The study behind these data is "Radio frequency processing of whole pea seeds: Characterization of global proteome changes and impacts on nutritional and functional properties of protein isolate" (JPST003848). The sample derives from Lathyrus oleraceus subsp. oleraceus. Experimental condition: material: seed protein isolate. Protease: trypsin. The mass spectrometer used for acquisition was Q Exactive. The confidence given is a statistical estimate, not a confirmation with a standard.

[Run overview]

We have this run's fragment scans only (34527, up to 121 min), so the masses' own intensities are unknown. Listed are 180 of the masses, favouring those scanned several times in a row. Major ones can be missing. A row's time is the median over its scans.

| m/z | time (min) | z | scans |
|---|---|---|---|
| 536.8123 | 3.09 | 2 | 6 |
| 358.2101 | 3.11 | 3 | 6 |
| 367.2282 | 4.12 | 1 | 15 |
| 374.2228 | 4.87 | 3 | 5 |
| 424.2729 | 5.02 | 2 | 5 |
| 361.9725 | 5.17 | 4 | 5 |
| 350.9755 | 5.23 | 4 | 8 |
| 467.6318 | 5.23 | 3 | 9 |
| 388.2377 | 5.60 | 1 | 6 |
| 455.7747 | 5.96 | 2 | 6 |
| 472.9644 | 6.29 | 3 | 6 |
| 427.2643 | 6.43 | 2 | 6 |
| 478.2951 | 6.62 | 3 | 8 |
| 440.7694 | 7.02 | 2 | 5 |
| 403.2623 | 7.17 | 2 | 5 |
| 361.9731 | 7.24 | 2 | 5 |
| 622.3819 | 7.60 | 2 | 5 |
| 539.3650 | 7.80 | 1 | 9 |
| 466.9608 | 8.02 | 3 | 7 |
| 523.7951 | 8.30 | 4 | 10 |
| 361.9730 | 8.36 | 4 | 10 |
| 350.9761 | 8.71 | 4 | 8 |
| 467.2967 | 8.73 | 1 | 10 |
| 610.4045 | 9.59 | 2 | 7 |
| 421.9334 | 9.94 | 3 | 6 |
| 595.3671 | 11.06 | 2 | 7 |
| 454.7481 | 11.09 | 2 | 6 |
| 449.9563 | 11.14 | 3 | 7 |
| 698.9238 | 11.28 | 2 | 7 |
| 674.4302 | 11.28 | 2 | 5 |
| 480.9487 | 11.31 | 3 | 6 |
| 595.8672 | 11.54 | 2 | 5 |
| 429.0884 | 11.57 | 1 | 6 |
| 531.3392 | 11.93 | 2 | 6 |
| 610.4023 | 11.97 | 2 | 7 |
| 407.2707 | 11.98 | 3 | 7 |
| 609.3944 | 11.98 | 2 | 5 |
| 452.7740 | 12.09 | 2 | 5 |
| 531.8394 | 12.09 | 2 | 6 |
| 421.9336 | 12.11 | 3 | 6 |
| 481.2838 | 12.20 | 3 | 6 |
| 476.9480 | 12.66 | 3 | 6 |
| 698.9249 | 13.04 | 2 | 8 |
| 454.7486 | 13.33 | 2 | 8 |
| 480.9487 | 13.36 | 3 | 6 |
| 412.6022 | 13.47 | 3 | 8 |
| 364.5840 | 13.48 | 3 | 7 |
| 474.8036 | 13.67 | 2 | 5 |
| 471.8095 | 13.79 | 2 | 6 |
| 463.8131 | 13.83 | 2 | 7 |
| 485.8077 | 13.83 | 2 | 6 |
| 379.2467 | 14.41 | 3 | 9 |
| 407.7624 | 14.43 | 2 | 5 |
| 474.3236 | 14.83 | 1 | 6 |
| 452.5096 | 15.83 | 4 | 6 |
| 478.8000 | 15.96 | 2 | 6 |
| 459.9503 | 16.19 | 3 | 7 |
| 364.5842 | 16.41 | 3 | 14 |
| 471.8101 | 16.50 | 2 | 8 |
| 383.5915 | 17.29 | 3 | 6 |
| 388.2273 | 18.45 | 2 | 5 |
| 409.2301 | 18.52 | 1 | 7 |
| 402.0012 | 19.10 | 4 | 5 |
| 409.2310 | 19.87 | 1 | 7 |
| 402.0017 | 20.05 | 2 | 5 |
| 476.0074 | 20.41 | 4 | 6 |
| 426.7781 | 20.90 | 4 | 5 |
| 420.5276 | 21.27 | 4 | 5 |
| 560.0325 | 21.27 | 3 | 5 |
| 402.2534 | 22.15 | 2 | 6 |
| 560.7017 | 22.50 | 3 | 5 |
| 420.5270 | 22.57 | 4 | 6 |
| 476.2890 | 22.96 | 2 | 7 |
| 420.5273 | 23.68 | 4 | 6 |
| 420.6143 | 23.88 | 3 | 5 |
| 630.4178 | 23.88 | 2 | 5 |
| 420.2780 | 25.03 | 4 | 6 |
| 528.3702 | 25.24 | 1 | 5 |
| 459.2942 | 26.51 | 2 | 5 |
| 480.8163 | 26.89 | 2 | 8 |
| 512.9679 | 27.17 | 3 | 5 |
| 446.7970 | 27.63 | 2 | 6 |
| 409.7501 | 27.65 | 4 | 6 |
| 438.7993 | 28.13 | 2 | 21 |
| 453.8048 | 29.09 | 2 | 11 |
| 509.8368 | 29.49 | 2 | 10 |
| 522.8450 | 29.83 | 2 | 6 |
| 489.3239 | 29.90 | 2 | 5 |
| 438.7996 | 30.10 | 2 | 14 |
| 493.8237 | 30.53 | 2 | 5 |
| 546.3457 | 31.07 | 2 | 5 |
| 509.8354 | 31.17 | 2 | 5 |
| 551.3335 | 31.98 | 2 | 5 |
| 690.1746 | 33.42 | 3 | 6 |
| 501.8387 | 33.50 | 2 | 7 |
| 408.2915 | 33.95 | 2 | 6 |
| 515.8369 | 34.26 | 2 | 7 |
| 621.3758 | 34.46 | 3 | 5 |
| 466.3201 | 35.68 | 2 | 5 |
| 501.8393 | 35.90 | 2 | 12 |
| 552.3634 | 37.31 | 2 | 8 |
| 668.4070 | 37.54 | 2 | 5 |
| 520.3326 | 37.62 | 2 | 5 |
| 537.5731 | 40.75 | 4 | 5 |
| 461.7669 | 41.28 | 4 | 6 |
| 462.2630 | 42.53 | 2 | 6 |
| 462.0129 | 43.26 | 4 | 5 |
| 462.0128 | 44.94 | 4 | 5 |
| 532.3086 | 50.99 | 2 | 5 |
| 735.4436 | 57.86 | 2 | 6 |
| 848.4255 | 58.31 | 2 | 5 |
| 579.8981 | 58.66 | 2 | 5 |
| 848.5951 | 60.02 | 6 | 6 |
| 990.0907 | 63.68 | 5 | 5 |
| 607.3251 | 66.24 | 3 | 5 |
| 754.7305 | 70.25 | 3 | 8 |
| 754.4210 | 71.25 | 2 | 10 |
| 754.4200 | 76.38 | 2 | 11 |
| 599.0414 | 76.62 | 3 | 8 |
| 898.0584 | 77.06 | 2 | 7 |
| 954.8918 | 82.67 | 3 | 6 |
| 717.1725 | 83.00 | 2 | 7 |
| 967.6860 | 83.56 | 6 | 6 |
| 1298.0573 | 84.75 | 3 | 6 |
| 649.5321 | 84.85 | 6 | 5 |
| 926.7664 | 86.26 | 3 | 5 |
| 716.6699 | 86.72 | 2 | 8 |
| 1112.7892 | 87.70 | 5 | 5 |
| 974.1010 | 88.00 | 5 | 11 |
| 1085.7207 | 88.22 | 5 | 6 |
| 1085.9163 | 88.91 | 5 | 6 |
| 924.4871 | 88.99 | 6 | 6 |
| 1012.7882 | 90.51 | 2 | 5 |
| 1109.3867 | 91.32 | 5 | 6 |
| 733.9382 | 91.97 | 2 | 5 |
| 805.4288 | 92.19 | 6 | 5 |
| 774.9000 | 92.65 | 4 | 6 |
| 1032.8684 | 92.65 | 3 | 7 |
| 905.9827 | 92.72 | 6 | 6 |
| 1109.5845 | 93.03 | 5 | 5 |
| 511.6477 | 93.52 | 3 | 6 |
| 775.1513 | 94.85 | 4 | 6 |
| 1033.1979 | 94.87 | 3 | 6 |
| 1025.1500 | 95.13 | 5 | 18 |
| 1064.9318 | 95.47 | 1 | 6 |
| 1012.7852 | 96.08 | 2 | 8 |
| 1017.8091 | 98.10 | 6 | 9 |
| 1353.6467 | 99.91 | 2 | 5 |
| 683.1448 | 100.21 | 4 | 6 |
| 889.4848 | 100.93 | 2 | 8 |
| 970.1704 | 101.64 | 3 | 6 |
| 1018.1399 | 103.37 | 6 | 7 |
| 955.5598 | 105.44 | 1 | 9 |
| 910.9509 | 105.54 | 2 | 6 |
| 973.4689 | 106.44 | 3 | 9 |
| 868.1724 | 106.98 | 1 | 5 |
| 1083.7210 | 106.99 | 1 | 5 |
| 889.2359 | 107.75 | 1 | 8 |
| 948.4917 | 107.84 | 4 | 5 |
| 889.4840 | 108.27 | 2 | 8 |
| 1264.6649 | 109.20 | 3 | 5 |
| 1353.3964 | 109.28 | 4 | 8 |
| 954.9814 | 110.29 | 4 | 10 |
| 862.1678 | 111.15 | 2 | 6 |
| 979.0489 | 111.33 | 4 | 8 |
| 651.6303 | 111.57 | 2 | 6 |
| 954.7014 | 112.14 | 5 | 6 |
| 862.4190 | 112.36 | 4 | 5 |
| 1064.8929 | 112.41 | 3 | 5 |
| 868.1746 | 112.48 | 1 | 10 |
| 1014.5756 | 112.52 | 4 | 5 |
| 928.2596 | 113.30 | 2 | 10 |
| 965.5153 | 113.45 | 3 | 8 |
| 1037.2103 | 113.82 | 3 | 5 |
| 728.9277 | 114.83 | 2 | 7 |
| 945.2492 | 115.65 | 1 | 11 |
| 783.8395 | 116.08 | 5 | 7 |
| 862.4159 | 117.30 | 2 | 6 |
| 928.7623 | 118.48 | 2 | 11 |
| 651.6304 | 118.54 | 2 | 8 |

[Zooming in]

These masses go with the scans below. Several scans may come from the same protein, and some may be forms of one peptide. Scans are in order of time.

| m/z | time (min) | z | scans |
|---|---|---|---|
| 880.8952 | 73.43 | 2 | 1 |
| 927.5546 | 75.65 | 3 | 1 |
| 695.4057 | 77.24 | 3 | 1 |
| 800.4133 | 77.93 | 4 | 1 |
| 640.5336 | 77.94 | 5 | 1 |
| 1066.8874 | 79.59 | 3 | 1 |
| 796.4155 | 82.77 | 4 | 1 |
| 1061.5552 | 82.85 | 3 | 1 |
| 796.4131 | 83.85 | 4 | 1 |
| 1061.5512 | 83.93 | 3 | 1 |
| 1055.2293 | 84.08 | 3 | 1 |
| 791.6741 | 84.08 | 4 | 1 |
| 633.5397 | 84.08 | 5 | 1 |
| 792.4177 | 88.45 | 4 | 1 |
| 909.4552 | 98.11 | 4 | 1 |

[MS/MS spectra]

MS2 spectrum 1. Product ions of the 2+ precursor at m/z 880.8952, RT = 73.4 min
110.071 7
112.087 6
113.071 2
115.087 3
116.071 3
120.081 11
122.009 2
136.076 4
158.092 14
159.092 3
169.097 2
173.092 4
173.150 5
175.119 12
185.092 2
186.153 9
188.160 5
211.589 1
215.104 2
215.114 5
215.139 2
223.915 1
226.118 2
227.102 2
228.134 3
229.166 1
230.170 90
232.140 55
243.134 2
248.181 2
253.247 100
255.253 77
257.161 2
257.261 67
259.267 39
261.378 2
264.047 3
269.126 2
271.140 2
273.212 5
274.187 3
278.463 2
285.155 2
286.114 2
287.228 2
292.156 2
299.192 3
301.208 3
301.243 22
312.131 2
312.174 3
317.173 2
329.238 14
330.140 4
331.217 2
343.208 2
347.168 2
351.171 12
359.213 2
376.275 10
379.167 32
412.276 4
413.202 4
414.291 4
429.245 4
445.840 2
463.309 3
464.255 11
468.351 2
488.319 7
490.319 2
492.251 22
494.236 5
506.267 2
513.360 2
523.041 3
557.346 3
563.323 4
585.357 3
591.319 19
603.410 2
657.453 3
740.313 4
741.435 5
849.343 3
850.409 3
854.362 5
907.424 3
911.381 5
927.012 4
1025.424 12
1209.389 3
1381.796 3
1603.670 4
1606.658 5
First choice: [+229.1629]-C[+45.9877]LVC[+45.9877]NGNLEFDGR, good
From: Poly [ADP-ribose] polymerase (KIW84_074439, A0A9D4VTX5)
Peak identities: 112.087 [imm R-NH3], 120.081 [imm F], 158.092 [y1-NH3], 175.119 [y1], 215.114 [y2-NH3], 230.170 [tag ion], 232.140 [y2], 285.155 [int GNL], 286.114 [int NGN], 330.140 [y3-NH3], 347.168 [y3], 351.171 [a1], 379.167 [b1], 464.255 [a2], 492.251 [b2], 494.236 [y4], 563.323 [a3], 591.319 [b3], 740.313 [b4], 850.409 [y7], 854.362 [b5], 907.424 [y8], 911.381 [b6], 1025.424 [b7]

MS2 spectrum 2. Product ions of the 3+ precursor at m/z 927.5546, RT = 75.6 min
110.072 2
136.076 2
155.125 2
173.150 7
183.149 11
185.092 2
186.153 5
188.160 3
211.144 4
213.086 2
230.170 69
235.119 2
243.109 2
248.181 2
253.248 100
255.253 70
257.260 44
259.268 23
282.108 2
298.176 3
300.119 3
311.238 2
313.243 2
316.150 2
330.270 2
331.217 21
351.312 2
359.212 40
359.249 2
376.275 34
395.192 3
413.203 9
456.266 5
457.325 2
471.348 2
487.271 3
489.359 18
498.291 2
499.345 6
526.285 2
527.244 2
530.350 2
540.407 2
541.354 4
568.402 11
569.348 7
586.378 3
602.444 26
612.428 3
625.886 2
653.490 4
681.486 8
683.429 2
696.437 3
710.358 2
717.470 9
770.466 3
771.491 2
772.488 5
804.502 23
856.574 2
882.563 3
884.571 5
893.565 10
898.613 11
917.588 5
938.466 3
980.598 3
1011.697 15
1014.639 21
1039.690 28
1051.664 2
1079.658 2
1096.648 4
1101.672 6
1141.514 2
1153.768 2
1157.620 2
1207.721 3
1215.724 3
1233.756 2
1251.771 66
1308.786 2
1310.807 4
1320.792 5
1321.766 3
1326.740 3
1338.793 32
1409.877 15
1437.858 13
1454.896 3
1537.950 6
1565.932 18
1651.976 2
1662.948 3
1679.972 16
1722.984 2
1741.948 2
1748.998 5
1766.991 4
First choice: [TMT6plex]-EPIK[TMT6plex]LPDSVQNSPISDLLK[TMT6plex], firm
From: Poly [ADP-ribose] polymerase (KIW84_074439, A0A9D4VTX5)
Peak identities: 183.149 [int PI-CO], 185.092 [int SP], 211.144 [int PI], 213.086 [int PD], 230.170 [tag ion], 243.109 [int QN], 282.108 [int PDS-H2O], 298.176 [int SPI], 300.119 [int PDS], 316.150 [int ISD], 331.217 [a1], 359.212 [b1], 359.249 [y1-NH3], 376.275 [y1], 413.203 [int LPDS], 456.266 [b2], 471.348 [y2-H2O], 489.359 [y2], 526.285 [int PISDL], 527.244 [int PDSVQ], 541.354 [a3], 568.402 [int PIK[TMT6plex]], 569.348 [b3], 602.444 [y3], 681.486 [int PIK[TMT6plex]L], 683.429 [int K[TMT6plex]LPD], 717.470 [y4], 804.502 [y5], 893.565 [int PIK[TMT6plex]LPD], 917.588 [y6], 1011.697 [a5], 1014.639 [y7], 1039.690 [b5], 1101.672 [y8], 1215.724 [y9], 1233.756 [b7-H2O], 1251.771 [b7], 1310.807 [a8], 1320.792 [b8-H2O], 1321.766 [b8-NH3], 1326.740 [y10-NH3], 1338.793 [b8], 1409.877 [a9], 1437.858 [b9], 1565.932 [b10], 1651.976 [a11], 1662.948 [b11-NH3], 1679.972 [b11], 1741.948 [y14], 1748.998 [b12-H2O], 1766.991 [b12]

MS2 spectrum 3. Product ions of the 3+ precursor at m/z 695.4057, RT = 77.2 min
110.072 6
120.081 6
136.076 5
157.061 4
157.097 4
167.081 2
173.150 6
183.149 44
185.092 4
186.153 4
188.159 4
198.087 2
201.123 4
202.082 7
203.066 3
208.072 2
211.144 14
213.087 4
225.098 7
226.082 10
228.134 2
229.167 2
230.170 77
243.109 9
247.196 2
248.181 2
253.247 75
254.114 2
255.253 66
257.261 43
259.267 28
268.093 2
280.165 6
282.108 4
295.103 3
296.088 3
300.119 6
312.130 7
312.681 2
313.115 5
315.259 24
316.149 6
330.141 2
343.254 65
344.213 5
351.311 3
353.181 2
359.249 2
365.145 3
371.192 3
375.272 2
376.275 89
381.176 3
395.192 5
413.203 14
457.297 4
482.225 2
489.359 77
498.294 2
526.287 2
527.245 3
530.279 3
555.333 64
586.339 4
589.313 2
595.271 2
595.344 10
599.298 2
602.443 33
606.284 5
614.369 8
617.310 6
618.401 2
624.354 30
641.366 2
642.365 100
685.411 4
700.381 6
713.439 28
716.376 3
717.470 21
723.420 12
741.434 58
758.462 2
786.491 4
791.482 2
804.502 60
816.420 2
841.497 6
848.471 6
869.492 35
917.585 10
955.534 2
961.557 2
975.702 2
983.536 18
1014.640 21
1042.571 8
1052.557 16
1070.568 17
Compared with scan 2, this peptide measures about 696.45 Da lighter. The peaks in common include that scan's y1, y2, y3, y4, y5, y6 and y7. Shifted by that mass: scan 2's b7 to 555.333 (b3 here), b10 to 869.492 (b6 here), b11 to 983.536 (b7 here), b12 to 1070.568 (b8 here).
First choice: [TMT6plex]-LPDSVQNSPISDLLK[TMT6plex], firm
From: Poly [ADP-ribose] polymerase (KIW84_074439, A0A9D4VTX5)
Peak identities: 157.097 [int SP-CO], 167.081 [int SP-H2O], 183.149 [int PI-CO], 185.092 [int SP], 201.123 [int IS], 202.082 [int NS], 203.066 [int DS], 211.144 [int PI], 213.087 [int PD], 228.134 [int VQ], 230.170 [tag ion], 243.109 [int QN], 282.108 [int PDS-H2O], 300.119 [int PDS], 312.130 [int QNS-H2O], 315.259 [a1], 316.149 [int ISD], 330.141 [int QNS], 343.254 [b1], 359.249 [y1-NH3], 376.275 [y1], 413.203 [int PISD], 489.359 [y2], 526.287 [int PISDL], 527.245 [int PDSVQ], 555.333 [b3], 602.443 [y3], 614.369 [a4], 624.354 [b4-H2O], 642.365 [b4], 713.439 [a5], 717.470 [y4], 723.420 [b5-H2O], 741.434 [b5], 786.491 [y5-H2O], 804.502 [y5], 841.497 [a6], 869.492 [b6], 917.585 [y6], 955.534 [a7], 983.536 [b7], 1014.640 [y7], 1042.571 [a8], 1052.557 [b8-H2O], 1070.568 [b8]

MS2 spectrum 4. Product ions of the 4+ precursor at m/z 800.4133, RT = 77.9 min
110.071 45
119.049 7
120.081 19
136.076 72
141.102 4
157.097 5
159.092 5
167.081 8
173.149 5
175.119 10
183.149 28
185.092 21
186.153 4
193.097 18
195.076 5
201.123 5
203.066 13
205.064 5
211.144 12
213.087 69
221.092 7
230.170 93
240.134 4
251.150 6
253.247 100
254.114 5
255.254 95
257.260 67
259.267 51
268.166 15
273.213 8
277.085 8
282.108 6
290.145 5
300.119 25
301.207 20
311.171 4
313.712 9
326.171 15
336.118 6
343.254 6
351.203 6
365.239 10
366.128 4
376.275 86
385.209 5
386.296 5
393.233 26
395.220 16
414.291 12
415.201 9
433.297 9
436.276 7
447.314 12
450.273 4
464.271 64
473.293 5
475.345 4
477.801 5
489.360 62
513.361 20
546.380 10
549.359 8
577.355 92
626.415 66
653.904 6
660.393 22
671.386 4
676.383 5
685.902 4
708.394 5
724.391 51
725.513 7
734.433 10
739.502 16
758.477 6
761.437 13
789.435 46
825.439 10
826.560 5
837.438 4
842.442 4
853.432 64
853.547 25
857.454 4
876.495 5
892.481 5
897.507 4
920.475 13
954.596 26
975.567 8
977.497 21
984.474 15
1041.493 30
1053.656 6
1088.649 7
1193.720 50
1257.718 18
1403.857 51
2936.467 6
First choice: [TMT6plex]-YALM[Oxidation]EMGYDSPDLPIGM[Oxidation]VTNLHLK[TMT6plex], firm
From: Poly [ADP-ribose] polymerase (KIW84_074439, A0A9D4VTX5)
Peak identities: 110.071 [imm H], 136.076 [imm Y], 157.097 [int SP-CO], 167.081 [int SP-H2O], 183.149 [int LP-CO], 185.092 [int SP], 193.097 [int GY-CO], 201.123 [int VT], 203.066 [int DS], 205.064 [int GM[Oxidation]], 211.144 [int LP], 213.087 [int PD], 221.092 [int GY], 230.170 [tag ion], 251.150 [int LH], 268.166 [int PIG], 277.085 [int M[Oxidation]E], 282.108 [int DSP-H2O], 300.119 [int DSP], 313.712 [y3(2+)], 326.171 [int PDL], 336.118 [int GYD], 365.239 [a1], 366.128 [int YDS], 376.275 [y1], 393.233 [b1], 415.201 [int PIGM[Oxidation]], 436.276 [a2], 464.271 [b2], 477.801 [y6(2+)], 489.360 [y2], 549.359 [a3], 577.355 [b3], 626.415 [y3], 653.904 [y10-CH4SO(2+)], 660.393 [b4-CH4SO], 685.902 [y10(2+)], 724.391 [b4], 734.433 [y11(2+)], 739.502 [y4], 789.435 [b5-CH4SO], 825.439 [a5], 853.432 [b5], 853.547 [y5], 920.475 [b6-CH4SO], 954.596 [y6], 977.497 [b7-CH4SO], 984.474 [b6], 1041.493 [b7], 1053.656 [y7], 1193.720 [y9-CH4SO], 1257.718 [y9], 1403.857 [y11-CH4SO]

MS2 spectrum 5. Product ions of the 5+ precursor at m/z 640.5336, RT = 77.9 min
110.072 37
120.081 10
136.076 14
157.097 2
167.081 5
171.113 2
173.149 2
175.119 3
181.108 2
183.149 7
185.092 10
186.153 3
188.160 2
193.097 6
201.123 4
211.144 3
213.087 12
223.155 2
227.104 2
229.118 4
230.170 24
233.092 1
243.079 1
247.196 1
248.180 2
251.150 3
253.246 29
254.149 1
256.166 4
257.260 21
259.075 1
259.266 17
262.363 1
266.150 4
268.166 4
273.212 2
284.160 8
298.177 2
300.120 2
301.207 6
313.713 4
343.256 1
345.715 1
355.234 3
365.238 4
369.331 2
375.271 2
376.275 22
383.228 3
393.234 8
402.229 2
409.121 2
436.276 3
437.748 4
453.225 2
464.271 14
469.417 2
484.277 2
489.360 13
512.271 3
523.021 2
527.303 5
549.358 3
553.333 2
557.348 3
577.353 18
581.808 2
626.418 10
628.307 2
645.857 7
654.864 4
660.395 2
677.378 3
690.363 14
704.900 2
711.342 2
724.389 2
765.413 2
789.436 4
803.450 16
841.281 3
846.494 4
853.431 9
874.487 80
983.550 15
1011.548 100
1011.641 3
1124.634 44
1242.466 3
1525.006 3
Same neutral mass as scan 4, at another charge and at about the same time. Recurring here: that scan's b2, b3, b4, b5, y1, y2, y3 and y3(2+).
First choice: [TMT6plex]-YALM[Oxidation]EMGYDSPDLPIGM[Oxidation]VTNLHLK[TMT6plex], tentative; alternatively [TMT6plex]-YALM[Oxidation]EM[Oxidation]GYDSPDLPIGMVTNLHLK[TMT6plex], speculative
Same sequence; the site is what is uncertain.
From: Poly [ADP-ribose] polymerase (KIW84_074439, A0A9D4VTX5)
Peak identities under the best match: 110.072 [imm H], 136.076 [imm Y], 230.170 [tag ion], 268.166 [int PIG], 300.120 [int DSP], 313.713 [y3(2+)], 365.238 [a1], 376.275 [y1], 393.234 [b1], 436.276 [a2], 464.271 [b2], 489.360 [y2], 549.358 [a3], 577.353 [b3], 626.418 [y3], 660.395 [b4-CH4SO], 724.389 [b4], 789.436 [b5-CH4SO], 853.431 [b5]

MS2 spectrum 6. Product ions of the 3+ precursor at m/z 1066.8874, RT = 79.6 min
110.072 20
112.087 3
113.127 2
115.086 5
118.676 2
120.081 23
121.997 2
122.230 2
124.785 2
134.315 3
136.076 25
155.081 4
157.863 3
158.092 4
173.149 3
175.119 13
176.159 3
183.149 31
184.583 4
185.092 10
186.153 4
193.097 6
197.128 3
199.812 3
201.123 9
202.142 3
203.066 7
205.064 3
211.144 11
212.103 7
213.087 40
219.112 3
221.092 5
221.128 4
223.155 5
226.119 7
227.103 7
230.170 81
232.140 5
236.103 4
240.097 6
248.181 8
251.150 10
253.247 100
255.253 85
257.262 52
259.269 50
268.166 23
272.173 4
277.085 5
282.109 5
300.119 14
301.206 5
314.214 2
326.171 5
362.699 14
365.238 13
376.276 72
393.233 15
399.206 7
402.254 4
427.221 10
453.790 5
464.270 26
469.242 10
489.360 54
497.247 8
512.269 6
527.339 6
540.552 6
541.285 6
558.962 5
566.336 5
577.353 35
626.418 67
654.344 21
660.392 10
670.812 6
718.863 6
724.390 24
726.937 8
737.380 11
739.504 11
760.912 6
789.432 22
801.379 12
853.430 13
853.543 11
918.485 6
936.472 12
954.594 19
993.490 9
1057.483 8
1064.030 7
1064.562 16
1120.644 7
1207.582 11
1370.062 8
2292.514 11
The same neutral mass as scan 4, at another charge, but 2 min later. A modification may sit on another residue here, which would move the fragments between the two sites. The peaks in common include that scan's b4, b5, y1, y2, y3, y4, y5 and y6.
First choice: [TMT6plex]-YALM[Oxidation]EM[Oxidation]GYDSPDLPIGMVTNLHLK[TMT6plex], good; alternatively [TMT6plex]-YALM[Oxidation]EMGYDSPDLPIGM[Oxidation]VTNLHLK[TMT6plex], speculative
Same sequence; the site is what is uncertain.
From: Poly [ADP-ribose] polymerase (KIW84_074439, A0A9D4VTX5)
Peak identities under the best match: 110.072 [imm H], 136.076 [imm Y], 230.170 [tag ion], 268.166 [int PIG], 282.109 [int DSP-H2O], 300.119 [int DSP], 326.171 [int PDL], 365.238 [a1], 376.276 [y1], 393.233 [b1], 399.206 [int PIGM], 464.270 [b2], 489.360 [y2], 527.339 [y7(2+)], 577.353 [b3], 626.418 [y3], 660.392 [b4-CH4SO], 724.390 [b4], 739.504 [y4], 789.432 [b5-CH4SO], 853.430 [b5], 853.543 [y5], 936.472 [b6-CH4SO], 954.594 [y6], 993.490 [b7-CH4SO], 1057.483 [b7]

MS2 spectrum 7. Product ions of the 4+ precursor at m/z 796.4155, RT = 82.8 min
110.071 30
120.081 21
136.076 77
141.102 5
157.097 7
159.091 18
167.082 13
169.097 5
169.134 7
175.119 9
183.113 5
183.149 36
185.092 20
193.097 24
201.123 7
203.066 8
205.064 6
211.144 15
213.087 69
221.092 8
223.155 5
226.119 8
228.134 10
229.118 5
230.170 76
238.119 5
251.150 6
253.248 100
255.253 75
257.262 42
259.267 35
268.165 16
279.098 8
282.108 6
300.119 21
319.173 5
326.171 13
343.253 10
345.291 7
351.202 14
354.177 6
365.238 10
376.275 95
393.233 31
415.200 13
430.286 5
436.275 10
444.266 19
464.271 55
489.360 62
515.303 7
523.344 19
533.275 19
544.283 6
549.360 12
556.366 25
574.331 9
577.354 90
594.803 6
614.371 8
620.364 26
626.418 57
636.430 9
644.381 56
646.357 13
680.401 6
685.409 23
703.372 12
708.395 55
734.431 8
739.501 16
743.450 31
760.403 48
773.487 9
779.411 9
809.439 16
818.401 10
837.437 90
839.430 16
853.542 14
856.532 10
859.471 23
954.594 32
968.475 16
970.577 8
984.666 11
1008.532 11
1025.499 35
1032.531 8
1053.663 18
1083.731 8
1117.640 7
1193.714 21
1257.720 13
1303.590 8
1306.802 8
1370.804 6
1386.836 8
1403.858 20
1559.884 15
Relative to scan 4, this peptide measures about 15.99 Da lighter. Shared peaks include scan 4's y2, y3, y4, y5, y6, y7, y9 and y11(2+). Shifted by that mass: that scan's b4 to 708.395, b5 to 837.437, b6 to 968.475, b7 to 1025.499.
First choice: [TMT6plex]-YALMEMGYDSPDLPIGM[Oxidation]VTNLHLK[TMT6plex], firm
From: Poly [ADP-ribose] polymerase (KIW84_074439, A0A9D4VTX5)
Peak identities: 110.071 [imm H], 136.076 [imm Y], 230.170 [tag ion], 268.165 [int PIG], 282.108 [int DSP-H2O], 300.119 [int DSP], 326.171 [int PDL], 365.238 [a1], 376.275 [y1], 393.233 [b1], 415.200 [int PIGM[Oxidation]], 436.275 [a2], 464.271 [b2], 489.360 [y2], 549.360 [a3], 577.354 [b3], 626.418 [y3], 680.401 [a4], 708.395 [b4], 734.431 [y11(2+)], 739.501 [y4], 809.439 [a5], 837.437 [b5], 853.542 [y5], 954.594 [y6], 968.475 [b6], 1025.499 [b7], 1053.663 [y7], 1193.714 [y9-CH4SO], 1257.720 [y9], 1303.590 [b9], 1306.802 [y10-CH4SO], 1370.804 [y10], 1403.858 [y11-CH4SO]

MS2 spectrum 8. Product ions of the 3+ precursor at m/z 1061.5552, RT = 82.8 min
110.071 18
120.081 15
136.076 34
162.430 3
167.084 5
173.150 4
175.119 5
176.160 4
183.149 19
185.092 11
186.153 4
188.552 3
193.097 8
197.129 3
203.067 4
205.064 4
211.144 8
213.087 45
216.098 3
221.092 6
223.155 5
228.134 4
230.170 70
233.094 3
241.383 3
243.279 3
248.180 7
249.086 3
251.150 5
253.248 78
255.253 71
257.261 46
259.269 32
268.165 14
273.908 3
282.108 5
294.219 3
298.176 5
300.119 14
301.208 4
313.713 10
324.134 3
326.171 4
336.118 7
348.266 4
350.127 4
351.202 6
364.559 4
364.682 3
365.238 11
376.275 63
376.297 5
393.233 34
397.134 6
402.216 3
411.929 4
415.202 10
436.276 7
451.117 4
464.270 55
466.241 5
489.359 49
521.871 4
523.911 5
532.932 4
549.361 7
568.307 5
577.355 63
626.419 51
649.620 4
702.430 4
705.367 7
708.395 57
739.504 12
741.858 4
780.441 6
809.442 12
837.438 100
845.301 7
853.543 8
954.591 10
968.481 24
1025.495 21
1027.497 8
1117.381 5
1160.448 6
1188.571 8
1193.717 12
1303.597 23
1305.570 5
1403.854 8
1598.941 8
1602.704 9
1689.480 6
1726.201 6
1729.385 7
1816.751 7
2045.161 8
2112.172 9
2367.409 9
The same neutral mass as scan 7, in a different charge state and at about the same time. The peaks in common include that scan's b7, b9, y1, y2, y3, y4, y5 and y6.
First choice: [TMT6plex]-YALMEMGYDSPDLPIGM[Oxidation]VTNLHLK[TMT6plex], firm
From: Poly [ADP-ribose] polymerase (KIW84_074439, A0A9D4VTX5)
Peak identities: 110.071 [imm H], 136.076 [imm Y], 183.149 [int LP-CO], 185.092 [int SP], 193.097 [int GY-CO], 203.067 [int DS], 205.064 [int GM[Oxidation]], 211.144 [int LP], 213.087 [int PD], 216.098 [int TN], 221.092 [int GY], 223.155 [int LH-CO], 228.134 [int NL], 230.170 [tag ion], 251.150 [int LH], 268.165 [int PIG], 282.108 [int DSP-H2O], 300.119 [int DSP], 313.713 [y3(2+)], 326.171 [int PDL], 336.118 [int GYD], 365.238 [a1], 376.275 [y1], 393.233 [b1], 415.202 [int PIGM[Oxidation]], 436.276 [a2], 464.270 [b2], 466.241 [int TNLH], 489.359 [y2], 549.361 [a3], 577.355 [b3], 626.419 [y3], 708.395 [b4], 739.504 [y4], 809.442 [a5], 837.438 [b5], 853.543 [y5], 954.591 [y6], 968.481 [b6], 1025.495 [b7], 1188.571 [b8], 1193.717 [y9-CH4SO], 1303.597 [b9], 1403.854 [y11-CH4SO], 1602.704 [b12]

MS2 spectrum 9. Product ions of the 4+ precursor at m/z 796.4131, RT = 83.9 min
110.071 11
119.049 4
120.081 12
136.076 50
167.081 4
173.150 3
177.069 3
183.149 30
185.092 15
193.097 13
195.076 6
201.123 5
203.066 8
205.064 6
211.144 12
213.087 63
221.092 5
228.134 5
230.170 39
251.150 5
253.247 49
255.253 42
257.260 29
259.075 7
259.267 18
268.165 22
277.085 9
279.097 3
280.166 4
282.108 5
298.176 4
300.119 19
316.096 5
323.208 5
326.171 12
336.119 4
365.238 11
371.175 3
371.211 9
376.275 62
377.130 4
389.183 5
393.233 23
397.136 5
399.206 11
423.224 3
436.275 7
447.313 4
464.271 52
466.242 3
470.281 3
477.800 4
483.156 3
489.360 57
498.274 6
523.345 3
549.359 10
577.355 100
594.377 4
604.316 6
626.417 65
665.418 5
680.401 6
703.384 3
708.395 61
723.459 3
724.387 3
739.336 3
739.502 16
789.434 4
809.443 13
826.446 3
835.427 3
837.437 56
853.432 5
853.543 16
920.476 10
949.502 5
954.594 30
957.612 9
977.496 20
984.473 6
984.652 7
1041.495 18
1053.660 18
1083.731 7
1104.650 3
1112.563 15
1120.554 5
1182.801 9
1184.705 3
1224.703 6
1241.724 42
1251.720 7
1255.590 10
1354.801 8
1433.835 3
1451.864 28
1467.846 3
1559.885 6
Same precursor as scan 7. A modification may sit on another residue here, which would move the fragments between the two sites. Recurring here: that scan's b5, y1, y2, y3, y4, y5, y6 and y7.
First choice: [TMT6plex]-YALMEM[Oxidation]GYDSPDLPIGMVTNLHLK[TMT6plex], good
From: Poly [ADP-ribose] polymerase (KIW84_074439, A0A9D4VTX5)
Peak identities: 110.071 [imm H], 136.076 [imm Y], 167.081 [int SP-H2O], 177.069 [int M[Oxidation]G-CO], 183.149 [int LP-CO], 185.092 [int SP], 193.097 [int GY-CO], 201.123 [int VT], 203.066 [int DS], 205.064 [int M[Oxidation]G], 211.144 [int LP], 213.087 [int PD], 221.092 [int GY], 228.134 [int NL], 230.170 [tag ion], 251.150 [int LH], 259.075 [int EM[Oxidation]-H2O], 268.165 [int PIG], 277.085 [int EM[Oxidation]], 279.097 [int YD], 282.108 [int DSP-H2O], 300.119 [int DSP], 326.171 [int PDL], 336.119 [int GYD], 365.238 [a1], 376.275 [y1], 389.183 [int GMVT], 393.233 [b1], 399.206 [int PIGM], 423.224 [int PDLP], 436.275 [a2], 464.271 [b2], 466.242 [int TNLH], 477.800 [y6(2+)], 483.156 [int M[Oxidation]GYD], 489.360 [y2], 498.274 [int PIGMV], 549.359 [a3], 577.355 [b3], 626.417 [y3], 680.401 [a4], 708.395 [b4], 739.502 [y4], 809.443 [a5], 837.437 [b5], 853.543 [y5], 920.476 [b6-CH4SO], 954.594 [y6], 977.496 [b7-CH4SO], 984.473 [b6], 1041.495 [b7], 1053.660 [y7], 1184.705 [y8], 1224.703 [y9-NH3], 1241.724 [y9], 1255.590 [b9-CH4SO], 1354.801 [y10], 1451.864 [y11]

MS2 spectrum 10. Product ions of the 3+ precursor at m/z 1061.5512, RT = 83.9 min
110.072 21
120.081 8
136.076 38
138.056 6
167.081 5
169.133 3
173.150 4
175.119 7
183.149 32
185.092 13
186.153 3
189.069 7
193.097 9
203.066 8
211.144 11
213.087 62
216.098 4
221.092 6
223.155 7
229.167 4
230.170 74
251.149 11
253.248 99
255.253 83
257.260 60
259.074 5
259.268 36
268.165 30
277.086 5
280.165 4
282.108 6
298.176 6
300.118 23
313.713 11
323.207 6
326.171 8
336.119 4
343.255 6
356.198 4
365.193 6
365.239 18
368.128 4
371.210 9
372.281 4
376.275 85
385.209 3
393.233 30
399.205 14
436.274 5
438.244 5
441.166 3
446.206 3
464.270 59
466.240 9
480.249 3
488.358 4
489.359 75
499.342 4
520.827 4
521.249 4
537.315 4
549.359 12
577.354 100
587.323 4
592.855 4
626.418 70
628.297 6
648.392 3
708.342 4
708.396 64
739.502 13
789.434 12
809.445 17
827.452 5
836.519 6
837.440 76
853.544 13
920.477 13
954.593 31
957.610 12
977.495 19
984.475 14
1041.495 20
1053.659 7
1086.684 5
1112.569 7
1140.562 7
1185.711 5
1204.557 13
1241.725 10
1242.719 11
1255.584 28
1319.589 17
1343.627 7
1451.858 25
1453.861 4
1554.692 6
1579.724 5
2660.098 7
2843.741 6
The same neutral mass as scan 7, at another charge. A modification may sit on another residue here, which would move the fragments between the two sites. The peaks in common include that scan's b5, y1, y2, y3, y4, y5, y6 and y7.
First choice: [TMT6plex]-YALMEM[Oxidation]GYDSPDLPIGMVTNLHLK[TMT6plex], firm
From: Poly [ADP-ribose] polymerase (KIW84_074439, A0A9D4VTX5)
Peak identities: 110.072 [imm H], 136.076 [imm Y], 167.081 [int SP-H2O], 183.149 [int LP-CO], 185.092 [int SP], 189.069 [int GM], 193.097 [int GY-CO], 203.066 [int DS], 211.144 [int LP], 213.087 [int PD], 216.098 [int TN], 221.092 [int GY], 223.155 [int LH-CO], 230.170 [tag ion], 251.149 [int LH], 259.074 [int EM[Oxidation]-H2O], 268.165 [int PIG], 277.086 [int EM[Oxidation]], 282.108 [int DSP-H2O], 300.118 [int DSP], 313.713 [y3(2+)], 326.171 [int PDL], 336.119 [int GYD], 365.193 [int NLH], 365.239 [a1], 368.128 [int M[Oxidation]GY], 376.275 [y1], 393.233 [b1], 399.205 [int PIGM], 436.274 [a2], 446.206 [int MVTN], 464.270 [b2], 466.240 [int TNLH], 489.359 [y2], 549.359 [a3], 577.354 [b3], 592.855 [y8(2+)], 626.418 [y3], 708.396 [b4], 739.502 [y4], 809.445 [a5], 836.519 [y5-NH3], 837.440 [b5], 853.544 [y5], 920.477 [b6-CH4SO], 954.593 [y6], 977.495 [b7-CH4SO], 984.475 [b6], 1041.495 [b7], 1053.659 [y7], 1140.562 [b8-CH4SO], 1204.557 [b8], 1241.725 [y9], 1242.719 [y9 isotope], 1255.584 [b9-CH4SO], 1319.589 [b9], 1451.858 [y11], 1554.692 [b12-CH4SO]

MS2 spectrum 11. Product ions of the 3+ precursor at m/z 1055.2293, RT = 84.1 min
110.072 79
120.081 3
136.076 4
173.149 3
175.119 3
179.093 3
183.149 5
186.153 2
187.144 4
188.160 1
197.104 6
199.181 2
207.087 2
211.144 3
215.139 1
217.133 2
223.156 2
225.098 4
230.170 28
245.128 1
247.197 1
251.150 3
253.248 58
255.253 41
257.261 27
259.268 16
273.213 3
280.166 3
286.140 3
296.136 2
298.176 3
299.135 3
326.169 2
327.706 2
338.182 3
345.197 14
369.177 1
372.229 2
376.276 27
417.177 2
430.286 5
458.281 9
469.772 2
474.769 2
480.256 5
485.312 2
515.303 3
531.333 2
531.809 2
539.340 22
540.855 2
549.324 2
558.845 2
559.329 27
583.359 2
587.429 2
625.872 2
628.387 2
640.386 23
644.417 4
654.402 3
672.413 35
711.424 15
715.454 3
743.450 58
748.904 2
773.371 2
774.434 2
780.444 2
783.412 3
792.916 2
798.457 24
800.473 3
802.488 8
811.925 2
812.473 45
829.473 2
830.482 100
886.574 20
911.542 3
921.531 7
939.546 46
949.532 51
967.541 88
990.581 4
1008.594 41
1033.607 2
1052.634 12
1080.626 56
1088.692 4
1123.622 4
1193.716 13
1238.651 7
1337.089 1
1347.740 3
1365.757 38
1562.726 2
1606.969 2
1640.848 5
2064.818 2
First choice: [TMT6plex]-DITLASHLIGDMSGATIDDPLSATYK[TMT6plex], firm
From: Poly [ADP-ribose] polymerase (KIW84_074439, A0A9D4VTX5)
Peak identities: 110.072 [imm H], 136.076 [imm Y], 183.149 [int PL-CO], 187.144 [int IT-CO], 197.104 [int SH-CO], 207.087 [int SH-H2O], 211.144 [int PL], 215.139 [int IT], 223.156 [int HL-CO], 225.098 [int SH], 230.170 [tag ion], 251.150 [int HL], 280.166 [int PLS-H2O], 286.140 [int IGD], 296.136 [int ASH], 298.176 [int PLS], 326.169 [int DPL], 338.182 [int SHL], 345.197 [b1], 376.276 [y1], 417.177 [int IGDM], 430.286 [a2], 458.281 [b2], 531.333 [a3], 531.809 [b8-H2O(2+)], 539.340 [y2], 559.329 [b3], 625.872 [b10(2+)], 640.386 [y3], 644.417 [a4], 654.402 [b4-H2O], 672.413 [b4], 711.424 [y4], 715.454 [a5], 743.450 [b5], 748.904 [b12(2+)], 780.444 [y5-H2O], 783.412 [b13-H2O(2+)], 798.457 [y5], 802.488 [a6], 811.925 [b14-H2O(2+)], 812.473 [b6-H2O], 830.482 [b6], 911.542 [y6], 939.546 [a7], 949.532 [b7-H2O], 967.541 [b7], 990.581 [y7-H2O], 1008.594 [y7], 1052.634 [a8], 1080.626 [b8], 1123.622 [y8], 1193.716 [b9], 1238.651 [y9], 1347.740 [b11-H2O], 1365.757 [b11], 1640.848 [b14]

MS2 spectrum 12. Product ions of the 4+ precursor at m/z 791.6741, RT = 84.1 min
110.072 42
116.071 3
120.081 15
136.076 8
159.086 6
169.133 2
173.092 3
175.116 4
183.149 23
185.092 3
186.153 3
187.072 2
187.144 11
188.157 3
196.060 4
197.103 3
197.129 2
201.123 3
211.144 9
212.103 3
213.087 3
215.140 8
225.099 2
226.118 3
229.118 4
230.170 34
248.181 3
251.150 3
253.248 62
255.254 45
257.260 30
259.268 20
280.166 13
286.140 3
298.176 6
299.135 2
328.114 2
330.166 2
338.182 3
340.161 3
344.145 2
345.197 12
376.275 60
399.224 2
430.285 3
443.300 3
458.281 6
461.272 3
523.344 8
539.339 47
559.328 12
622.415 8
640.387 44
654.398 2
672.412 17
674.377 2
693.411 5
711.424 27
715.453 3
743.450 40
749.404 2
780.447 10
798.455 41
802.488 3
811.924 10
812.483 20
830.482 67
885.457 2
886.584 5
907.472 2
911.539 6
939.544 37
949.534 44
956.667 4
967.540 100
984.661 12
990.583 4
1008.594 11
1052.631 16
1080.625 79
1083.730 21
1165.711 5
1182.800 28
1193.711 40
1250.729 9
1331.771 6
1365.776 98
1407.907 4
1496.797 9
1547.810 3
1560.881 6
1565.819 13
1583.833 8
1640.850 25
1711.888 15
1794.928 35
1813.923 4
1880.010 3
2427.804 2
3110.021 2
Same neutral mass as scan 11, in a different charge state and at about the same time. The peaks in common include scan 11's b14, y1, y2, y3, y4, y5, y6 and y7.
First choice: [TMT6plex]-DITLASHLIGDMSGATIDDPLSATYK[TMT6plex], firm
From: Poly [ADP-ribose] polymerase (KIW84_074439, A0A9D4VTX5)
Peak identities: 110.072 [imm H], 136.076 [imm Y], 173.092 [int AT], 183.149 [int PL-CO], 185.092 [int DP-CO], 187.144 [int IT-CO], 197.103 [int SH-CO], 197.129 [int IT-H2O], 201.123 [int LS], 211.144 [int PL], 213.087 [int DP], 215.140 [int IT], 225.099 [int SH], 229.118 [int ID], 230.170 [tag ion], 251.150 [int HL], 280.166 [int PLS-H2O], 286.140 [int IGD], 298.176 [int PLS], 328.114 [int DDP], 330.166 [int TID], 338.182 [int SHL], 344.145 [int IDD], 345.197 [b1], 376.275 [y1], 399.224 [int LIGD], 430.285 [a2], 458.281 [b2], 539.339 [y2], 559.328 [b3], 640.387 [y3], 654.398 [b4-H2O], 672.412 [b4], 674.377 [b11-H2O(2+)], 693.411 [y4-H2O], 711.424 [y4], 715.453 [a5], 743.450 [b5], 780.447 [y5-H2O], 798.455 [y5], 802.488 [a6], 811.924 [b14-H2O(2+)], 830.482 [b6], 911.539 [y6], 939.544 [a7], 949.534 [b7-H2O], 967.540 [b7], 990.583 [y7-H2O], 1008.594 [y7], 1052.631 [a8], 1080.625 [b8], 1165.711 [a9], 1193.711 [b9], 1250.729 [b10], 1496.797 [b12], 1565.819 [b13-H2O], 1583.833 [b13], 1640.850 [b14], 1711.888 [b15], 1794.928 [b16-H2O]

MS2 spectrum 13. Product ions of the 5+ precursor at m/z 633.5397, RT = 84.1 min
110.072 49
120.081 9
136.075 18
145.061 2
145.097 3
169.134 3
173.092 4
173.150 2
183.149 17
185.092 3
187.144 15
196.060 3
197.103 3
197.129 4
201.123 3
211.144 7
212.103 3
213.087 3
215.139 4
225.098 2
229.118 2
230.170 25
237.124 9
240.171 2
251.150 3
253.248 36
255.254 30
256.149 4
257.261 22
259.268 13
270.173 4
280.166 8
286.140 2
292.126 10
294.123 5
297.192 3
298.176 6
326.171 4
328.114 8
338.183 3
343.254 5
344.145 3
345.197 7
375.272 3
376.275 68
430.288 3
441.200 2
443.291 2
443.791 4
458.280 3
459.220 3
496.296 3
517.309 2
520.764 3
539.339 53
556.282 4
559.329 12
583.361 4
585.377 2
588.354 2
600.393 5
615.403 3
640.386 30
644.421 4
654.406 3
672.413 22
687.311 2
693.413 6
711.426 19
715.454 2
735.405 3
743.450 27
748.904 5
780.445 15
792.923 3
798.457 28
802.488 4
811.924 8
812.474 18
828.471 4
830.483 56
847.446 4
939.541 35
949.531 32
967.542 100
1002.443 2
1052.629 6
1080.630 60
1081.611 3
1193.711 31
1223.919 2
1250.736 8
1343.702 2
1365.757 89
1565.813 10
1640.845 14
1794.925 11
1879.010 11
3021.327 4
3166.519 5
Same neutral mass as scan 11, in a different charge state and at about the same time. Recurring here: that scan's b11, b12(2+), b14, y1, y2, y3, y4 and y5.
First choice: [TMT6plex]-DITLASHLIGDMSGATIDDPLSATYK[TMT6plex], firm
From: Poly [ADP-ribose] polymerase (KIW84_074439, A0A9D4VTX5)
Peak identities: 110.072 [imm H], 136.075 [imm Y], 145.061 [int SG], 145.097 [int AT-CO], 173.092 [int AT], 183.149 [int PL-CO], 185.092 [int DP-CO], 187.144 [int IT-CO], 197.103 [int SH-CO], 197.129 [int IT-H2O], 201.123 [int LS], 211.144 [int PL], 213.087 [int DP], 215.139 [int IT], 225.098 [int SH], 229.118 [int ID], 230.170 [tag ion], 251.150 [int HL], 270.173 [y2(2+)], 280.166 [int PLS-H2O], 286.140 [int IGD], 298.176 [int PLS], 326.171 [int DPL], 328.114 [int DDP], 338.183 [int SHL], 344.145 [int IDD], 345.197 [b1], 376.275 [y1], 430.288 [a2], 441.200 [int IDDP], 458.280 [b2], 539.339 [y2], 559.329 [b3], 588.354 [b9-H2O(2+)], 640.386 [y3], 644.421 [a4], 654.406 [b4-H2O], 672.413 [b4], 693.413 [y4-H2O], 711.426 [y4], 715.454 [a5], 743.450 [b5], 748.904 [b12(2+)], 780.445 [y5-H2O], 798.457 [y5], 802.488 [a6], 811.924 [b14-H2O(2+)], 812.474 [b6-H2O], 830.483 [b6], 847.446 [b15-H2O(2+)], 939.541 [a7], 949.531 [b7-H2O], 967.542 [b7], 1052.629 [a8], 1080.630 [b8], 1193.711 [b9], 1250.736 [b10], 1365.757 [b11], 1565.813 [b13-H2O], 1640.845 [b14], 1794.925 [b16-H2O]

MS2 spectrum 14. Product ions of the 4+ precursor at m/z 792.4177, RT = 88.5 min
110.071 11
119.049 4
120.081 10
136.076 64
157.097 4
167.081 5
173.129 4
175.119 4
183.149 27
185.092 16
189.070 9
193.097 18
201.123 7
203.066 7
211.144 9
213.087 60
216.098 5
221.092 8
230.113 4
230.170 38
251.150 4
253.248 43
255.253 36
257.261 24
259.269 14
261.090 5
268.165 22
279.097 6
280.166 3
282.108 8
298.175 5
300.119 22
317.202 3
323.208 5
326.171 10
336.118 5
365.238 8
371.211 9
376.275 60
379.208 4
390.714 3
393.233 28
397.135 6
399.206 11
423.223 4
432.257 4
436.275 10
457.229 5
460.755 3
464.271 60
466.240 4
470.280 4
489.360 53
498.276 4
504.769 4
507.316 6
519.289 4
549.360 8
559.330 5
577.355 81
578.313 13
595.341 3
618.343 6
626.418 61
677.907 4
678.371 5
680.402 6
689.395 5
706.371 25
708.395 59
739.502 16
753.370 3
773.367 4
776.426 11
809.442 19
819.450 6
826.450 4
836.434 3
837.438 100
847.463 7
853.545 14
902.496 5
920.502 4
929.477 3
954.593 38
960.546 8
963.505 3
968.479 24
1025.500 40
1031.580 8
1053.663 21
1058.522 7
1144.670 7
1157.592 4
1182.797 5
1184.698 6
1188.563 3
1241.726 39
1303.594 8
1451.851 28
Compared with scan 9, this peptide measures about 15.98 Da lighter. The peaks in common include scan 9's y3, y4, y5, y6, y7, y8, y9 and y11. Moved by the same mass: scan 9's b6 to 968.479, b7 to 1025.500.
First choice: [TMT6plex]-YALMEMGYDSPDLPIGMVTNLHLK[TMT6plex], firm
From: Poly [ADP-ribose] polymerase (KIW84_074439, A0A9D4VTX5)
Peak identities: 110.071 [imm H], 136.076 [imm Y], 157.097 [int SP-CO], 167.081 [int SP-H2O], 173.129 [int VT-CO], 183.149 [int LP-CO], 185.092 [int SP], 189.070 [int MG], 193.097 [int GY-CO], 201.123 [int VT], 203.066 [int DS], 211.144 [int LP], 213.087 [int PD], 216.098 [int TN], 221.092 [int GY], 230.170 [tag ion], 251.150 [int LH], 261.090 [int ME], 268.165 [int PIG], 279.097 [int YD], 282.108 [int DSP-H2O], 300.119 [int DSP], 326.171 [int PDL], 336.118 [int GYD], 365.238 [a1], 376.275 [y1], 393.233 [b1], 399.206 [int PIGM], 423.223 [int PDLP], 436.275 [a2], 464.271 [b2], 466.240 [int TNLH], 489.360 [y2], 498.276 [int PIGMV], 549.360 [a3], 577.355 [b3], 626.418 [y3], 677.907 [y10(2+)], 680.402 [a4], 708.395 [b4], 739.502 [y4], 809.442 [a5], 837.438 [b5], 853.545 [y5], 954.593 [y6], 968.479 [b6], 1025.500 [b7], 1053.663 [y7], 1184.698 [y8], 1188.563 [b8], 1241.726 [y9], 1303.594 [b9], 1451.851 [y11]

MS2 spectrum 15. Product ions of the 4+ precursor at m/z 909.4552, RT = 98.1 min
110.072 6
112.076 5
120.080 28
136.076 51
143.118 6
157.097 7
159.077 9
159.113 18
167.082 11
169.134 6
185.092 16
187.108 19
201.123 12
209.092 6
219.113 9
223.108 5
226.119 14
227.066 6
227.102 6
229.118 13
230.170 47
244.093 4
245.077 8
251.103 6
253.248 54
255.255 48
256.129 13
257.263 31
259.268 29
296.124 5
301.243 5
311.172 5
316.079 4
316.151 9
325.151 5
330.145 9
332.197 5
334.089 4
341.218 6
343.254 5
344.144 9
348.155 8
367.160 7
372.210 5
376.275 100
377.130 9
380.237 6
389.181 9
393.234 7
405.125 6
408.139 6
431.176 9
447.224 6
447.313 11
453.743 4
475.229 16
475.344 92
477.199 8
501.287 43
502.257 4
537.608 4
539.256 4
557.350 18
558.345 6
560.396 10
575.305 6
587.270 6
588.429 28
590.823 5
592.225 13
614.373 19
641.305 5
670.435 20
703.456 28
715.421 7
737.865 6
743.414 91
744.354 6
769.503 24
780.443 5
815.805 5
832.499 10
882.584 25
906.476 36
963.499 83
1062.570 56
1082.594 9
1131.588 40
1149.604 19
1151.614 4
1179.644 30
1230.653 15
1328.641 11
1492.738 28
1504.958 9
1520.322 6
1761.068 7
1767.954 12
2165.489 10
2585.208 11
First choice: [+229.1629]-VGDIEYGVSVEDIFAVEPSAC[+45.9877]PSYEDIVK[+229.1629], good
From: Poly [ADP-ribose] polymerase (KIW84_074439, A0A9D4VTX5)
Peak identities: 120.080 [imm F], 136.076 [imm Y], 157.097 [int GV], 159.077 [int SA], 159.113 [int VS-CO], 167.082 [int PS-H2O], 185.092 [int PS], 187.108 [int VS], 201.123 [int DI-CO], 209.092 [int EP-H2O], 219.113 [int FA], 223.108 [int SY-CO], 227.066 [int ED-H2O], 227.102 [int EP], 229.118 [int DI], 230.170 [tag ion], 245.077 [int ED], 251.103 [int SY], 256.129 [int PSA], 301.243 [a1], 316.079 [int C[+45.9877]PS-H2O], 316.151 [int SVE], 330.145 [int PSY-H2O], 332.197 [int IFA], 334.089 [int C[+45.9877]PS], 344.144 [int VED], 348.155 [int PSY], 376.275 [y1], 405.125 [int PSAC[+45.9877]], 408.139 [int YED], 431.176 [int SVED], 447.224 [int DIFA], 475.344 [y2], 477.199 [int PSYE], 501.287 [b3], 588.429 [y3], 592.225 [int PSYED], 614.373 [b4], 703.456 [y4], 715.421 [a5], 743.414 [b5], 832.499 [y5], 906.476 [b6], 963.499 [b7], 1062.570 [b8], 1082.594 [y7], 1131.588 [b9-H2O], 1149.604 [b9], 1179.644 [y8], 1230.653 [b10-H2O], 1328.641 [y9], 1492.738 [b12]

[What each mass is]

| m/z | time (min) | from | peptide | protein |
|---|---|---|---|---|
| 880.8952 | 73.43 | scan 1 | [+229.1629]-C[+45.9877]LVC[+45.9877]NGNLEFDGR | Poly [ADP-ribose] polymerase (A0A9D4VTX5) |
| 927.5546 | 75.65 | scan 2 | [TMT6plex]-EPIK[TMT6plex]LPDSVQNSPISDLLK[TMT6plex] | Poly [ADP-ribose] polymerase (A0A9D4VTX5) |
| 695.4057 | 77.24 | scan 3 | [TMT6plex]-LPDSVQNSPISDLLK[TMT6plex] | Poly [ADP-ribose] polymerase (A0A9D4VTX5) |
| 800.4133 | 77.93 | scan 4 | [TMT6plex]-YALM[Oxidation]EMGYDSPDLPIGM[Oxidation]VTNLHLK[TMT6plex] | Poly [ADP-ribose] polymerase (A0A9D4VTX5) |
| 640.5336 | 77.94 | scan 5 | [TMT6plex]-YALM[Oxidation]EMGYDSPDLPIGM[Oxidation]VTNLHLK[TMT6plex] (site uncertain) | Poly [ADP-ribose] polymerase (A0A9D4VTX5) |
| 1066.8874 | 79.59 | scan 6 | [TMT6plex]-YALM[Oxidation]EM[Oxidation]GYDSPDLPIGMVTNLHLK[TMT6plex] (site uncertain) | Poly [ADP-ribose] polymerase (A0A9D4VTX5) |
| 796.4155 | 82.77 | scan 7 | [TMT6plex]-YALMEMGYDSPDLPIGM[Oxidation]VTNLHLK[TMT6plex] | Poly [ADP-ribose] polymerase (A0A9D4VTX5) |
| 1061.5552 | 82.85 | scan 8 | [TMT6plex]-YALMEMGYDSPDLPIGM[Oxidation]VTNLHLK[TMT6plex] | Poly [ADP-ribose] polymerase (A0A9D4VTX5) |
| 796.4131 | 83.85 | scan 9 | [TMT6plex]-YALMEM[Oxidation]GYDSPDLPIGMVTNLHLK[TMT6plex] | Poly [ADP-ribose] polymerase (A0A9D4VTX5) |
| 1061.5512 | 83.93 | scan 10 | [TMT6plex]-YALMEM[Oxidation]GYDSPDLPIGMVTNLHLK[TMT6plex] | Poly [ADP-ribose] polymerase (A0A9D4VTX5) |
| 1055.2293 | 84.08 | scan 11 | [TMT6plex]-DITLASHLIGDMSGATIDDPLSATYK[TMT6plex] | Poly [ADP-ribose] polymerase (A0A9D4VTX5) |
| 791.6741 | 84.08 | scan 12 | [TMT6plex]-DITLASHLIGDMSGATIDDPLSATYK[TMT6plex] | Poly [ADP-ribose] polymerase (A0A9D4VTX5) |
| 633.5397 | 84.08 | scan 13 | [TMT6plex]-DITLASHLIGDMSGATIDDPLSATYK[TMT6plex] | Poly [ADP-ribose] polymerase (A0A9D4VTX5) |
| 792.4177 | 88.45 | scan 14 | [TMT6plex]-YALMEMGYDSPDLPIGMVTNLHLK[TMT6plex] | Poly [ADP-ribose] polymerase (A0A9D4VTX5) |
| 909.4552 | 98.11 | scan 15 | [+229.1629]-VGDIEYGVSVEDIFAVEPSAC[+45.9877]PSYEDIVK[+229.1629] | Poly [ADP-ribose] polymerase (A0A9D4VTX5) |

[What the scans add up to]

- Scans 1, 2, 3, 4, 5, 6, 7, 8, 9, 10, 11, 12, 13, 14 and 15: 6 peptides of Poly [ADP-ribose] polymerase (KIW84_074439, A0A9D4VTX5). These scans cover residues 112-124, 150-168, 472-495, 560-585 and 617-645 of its 813 residues.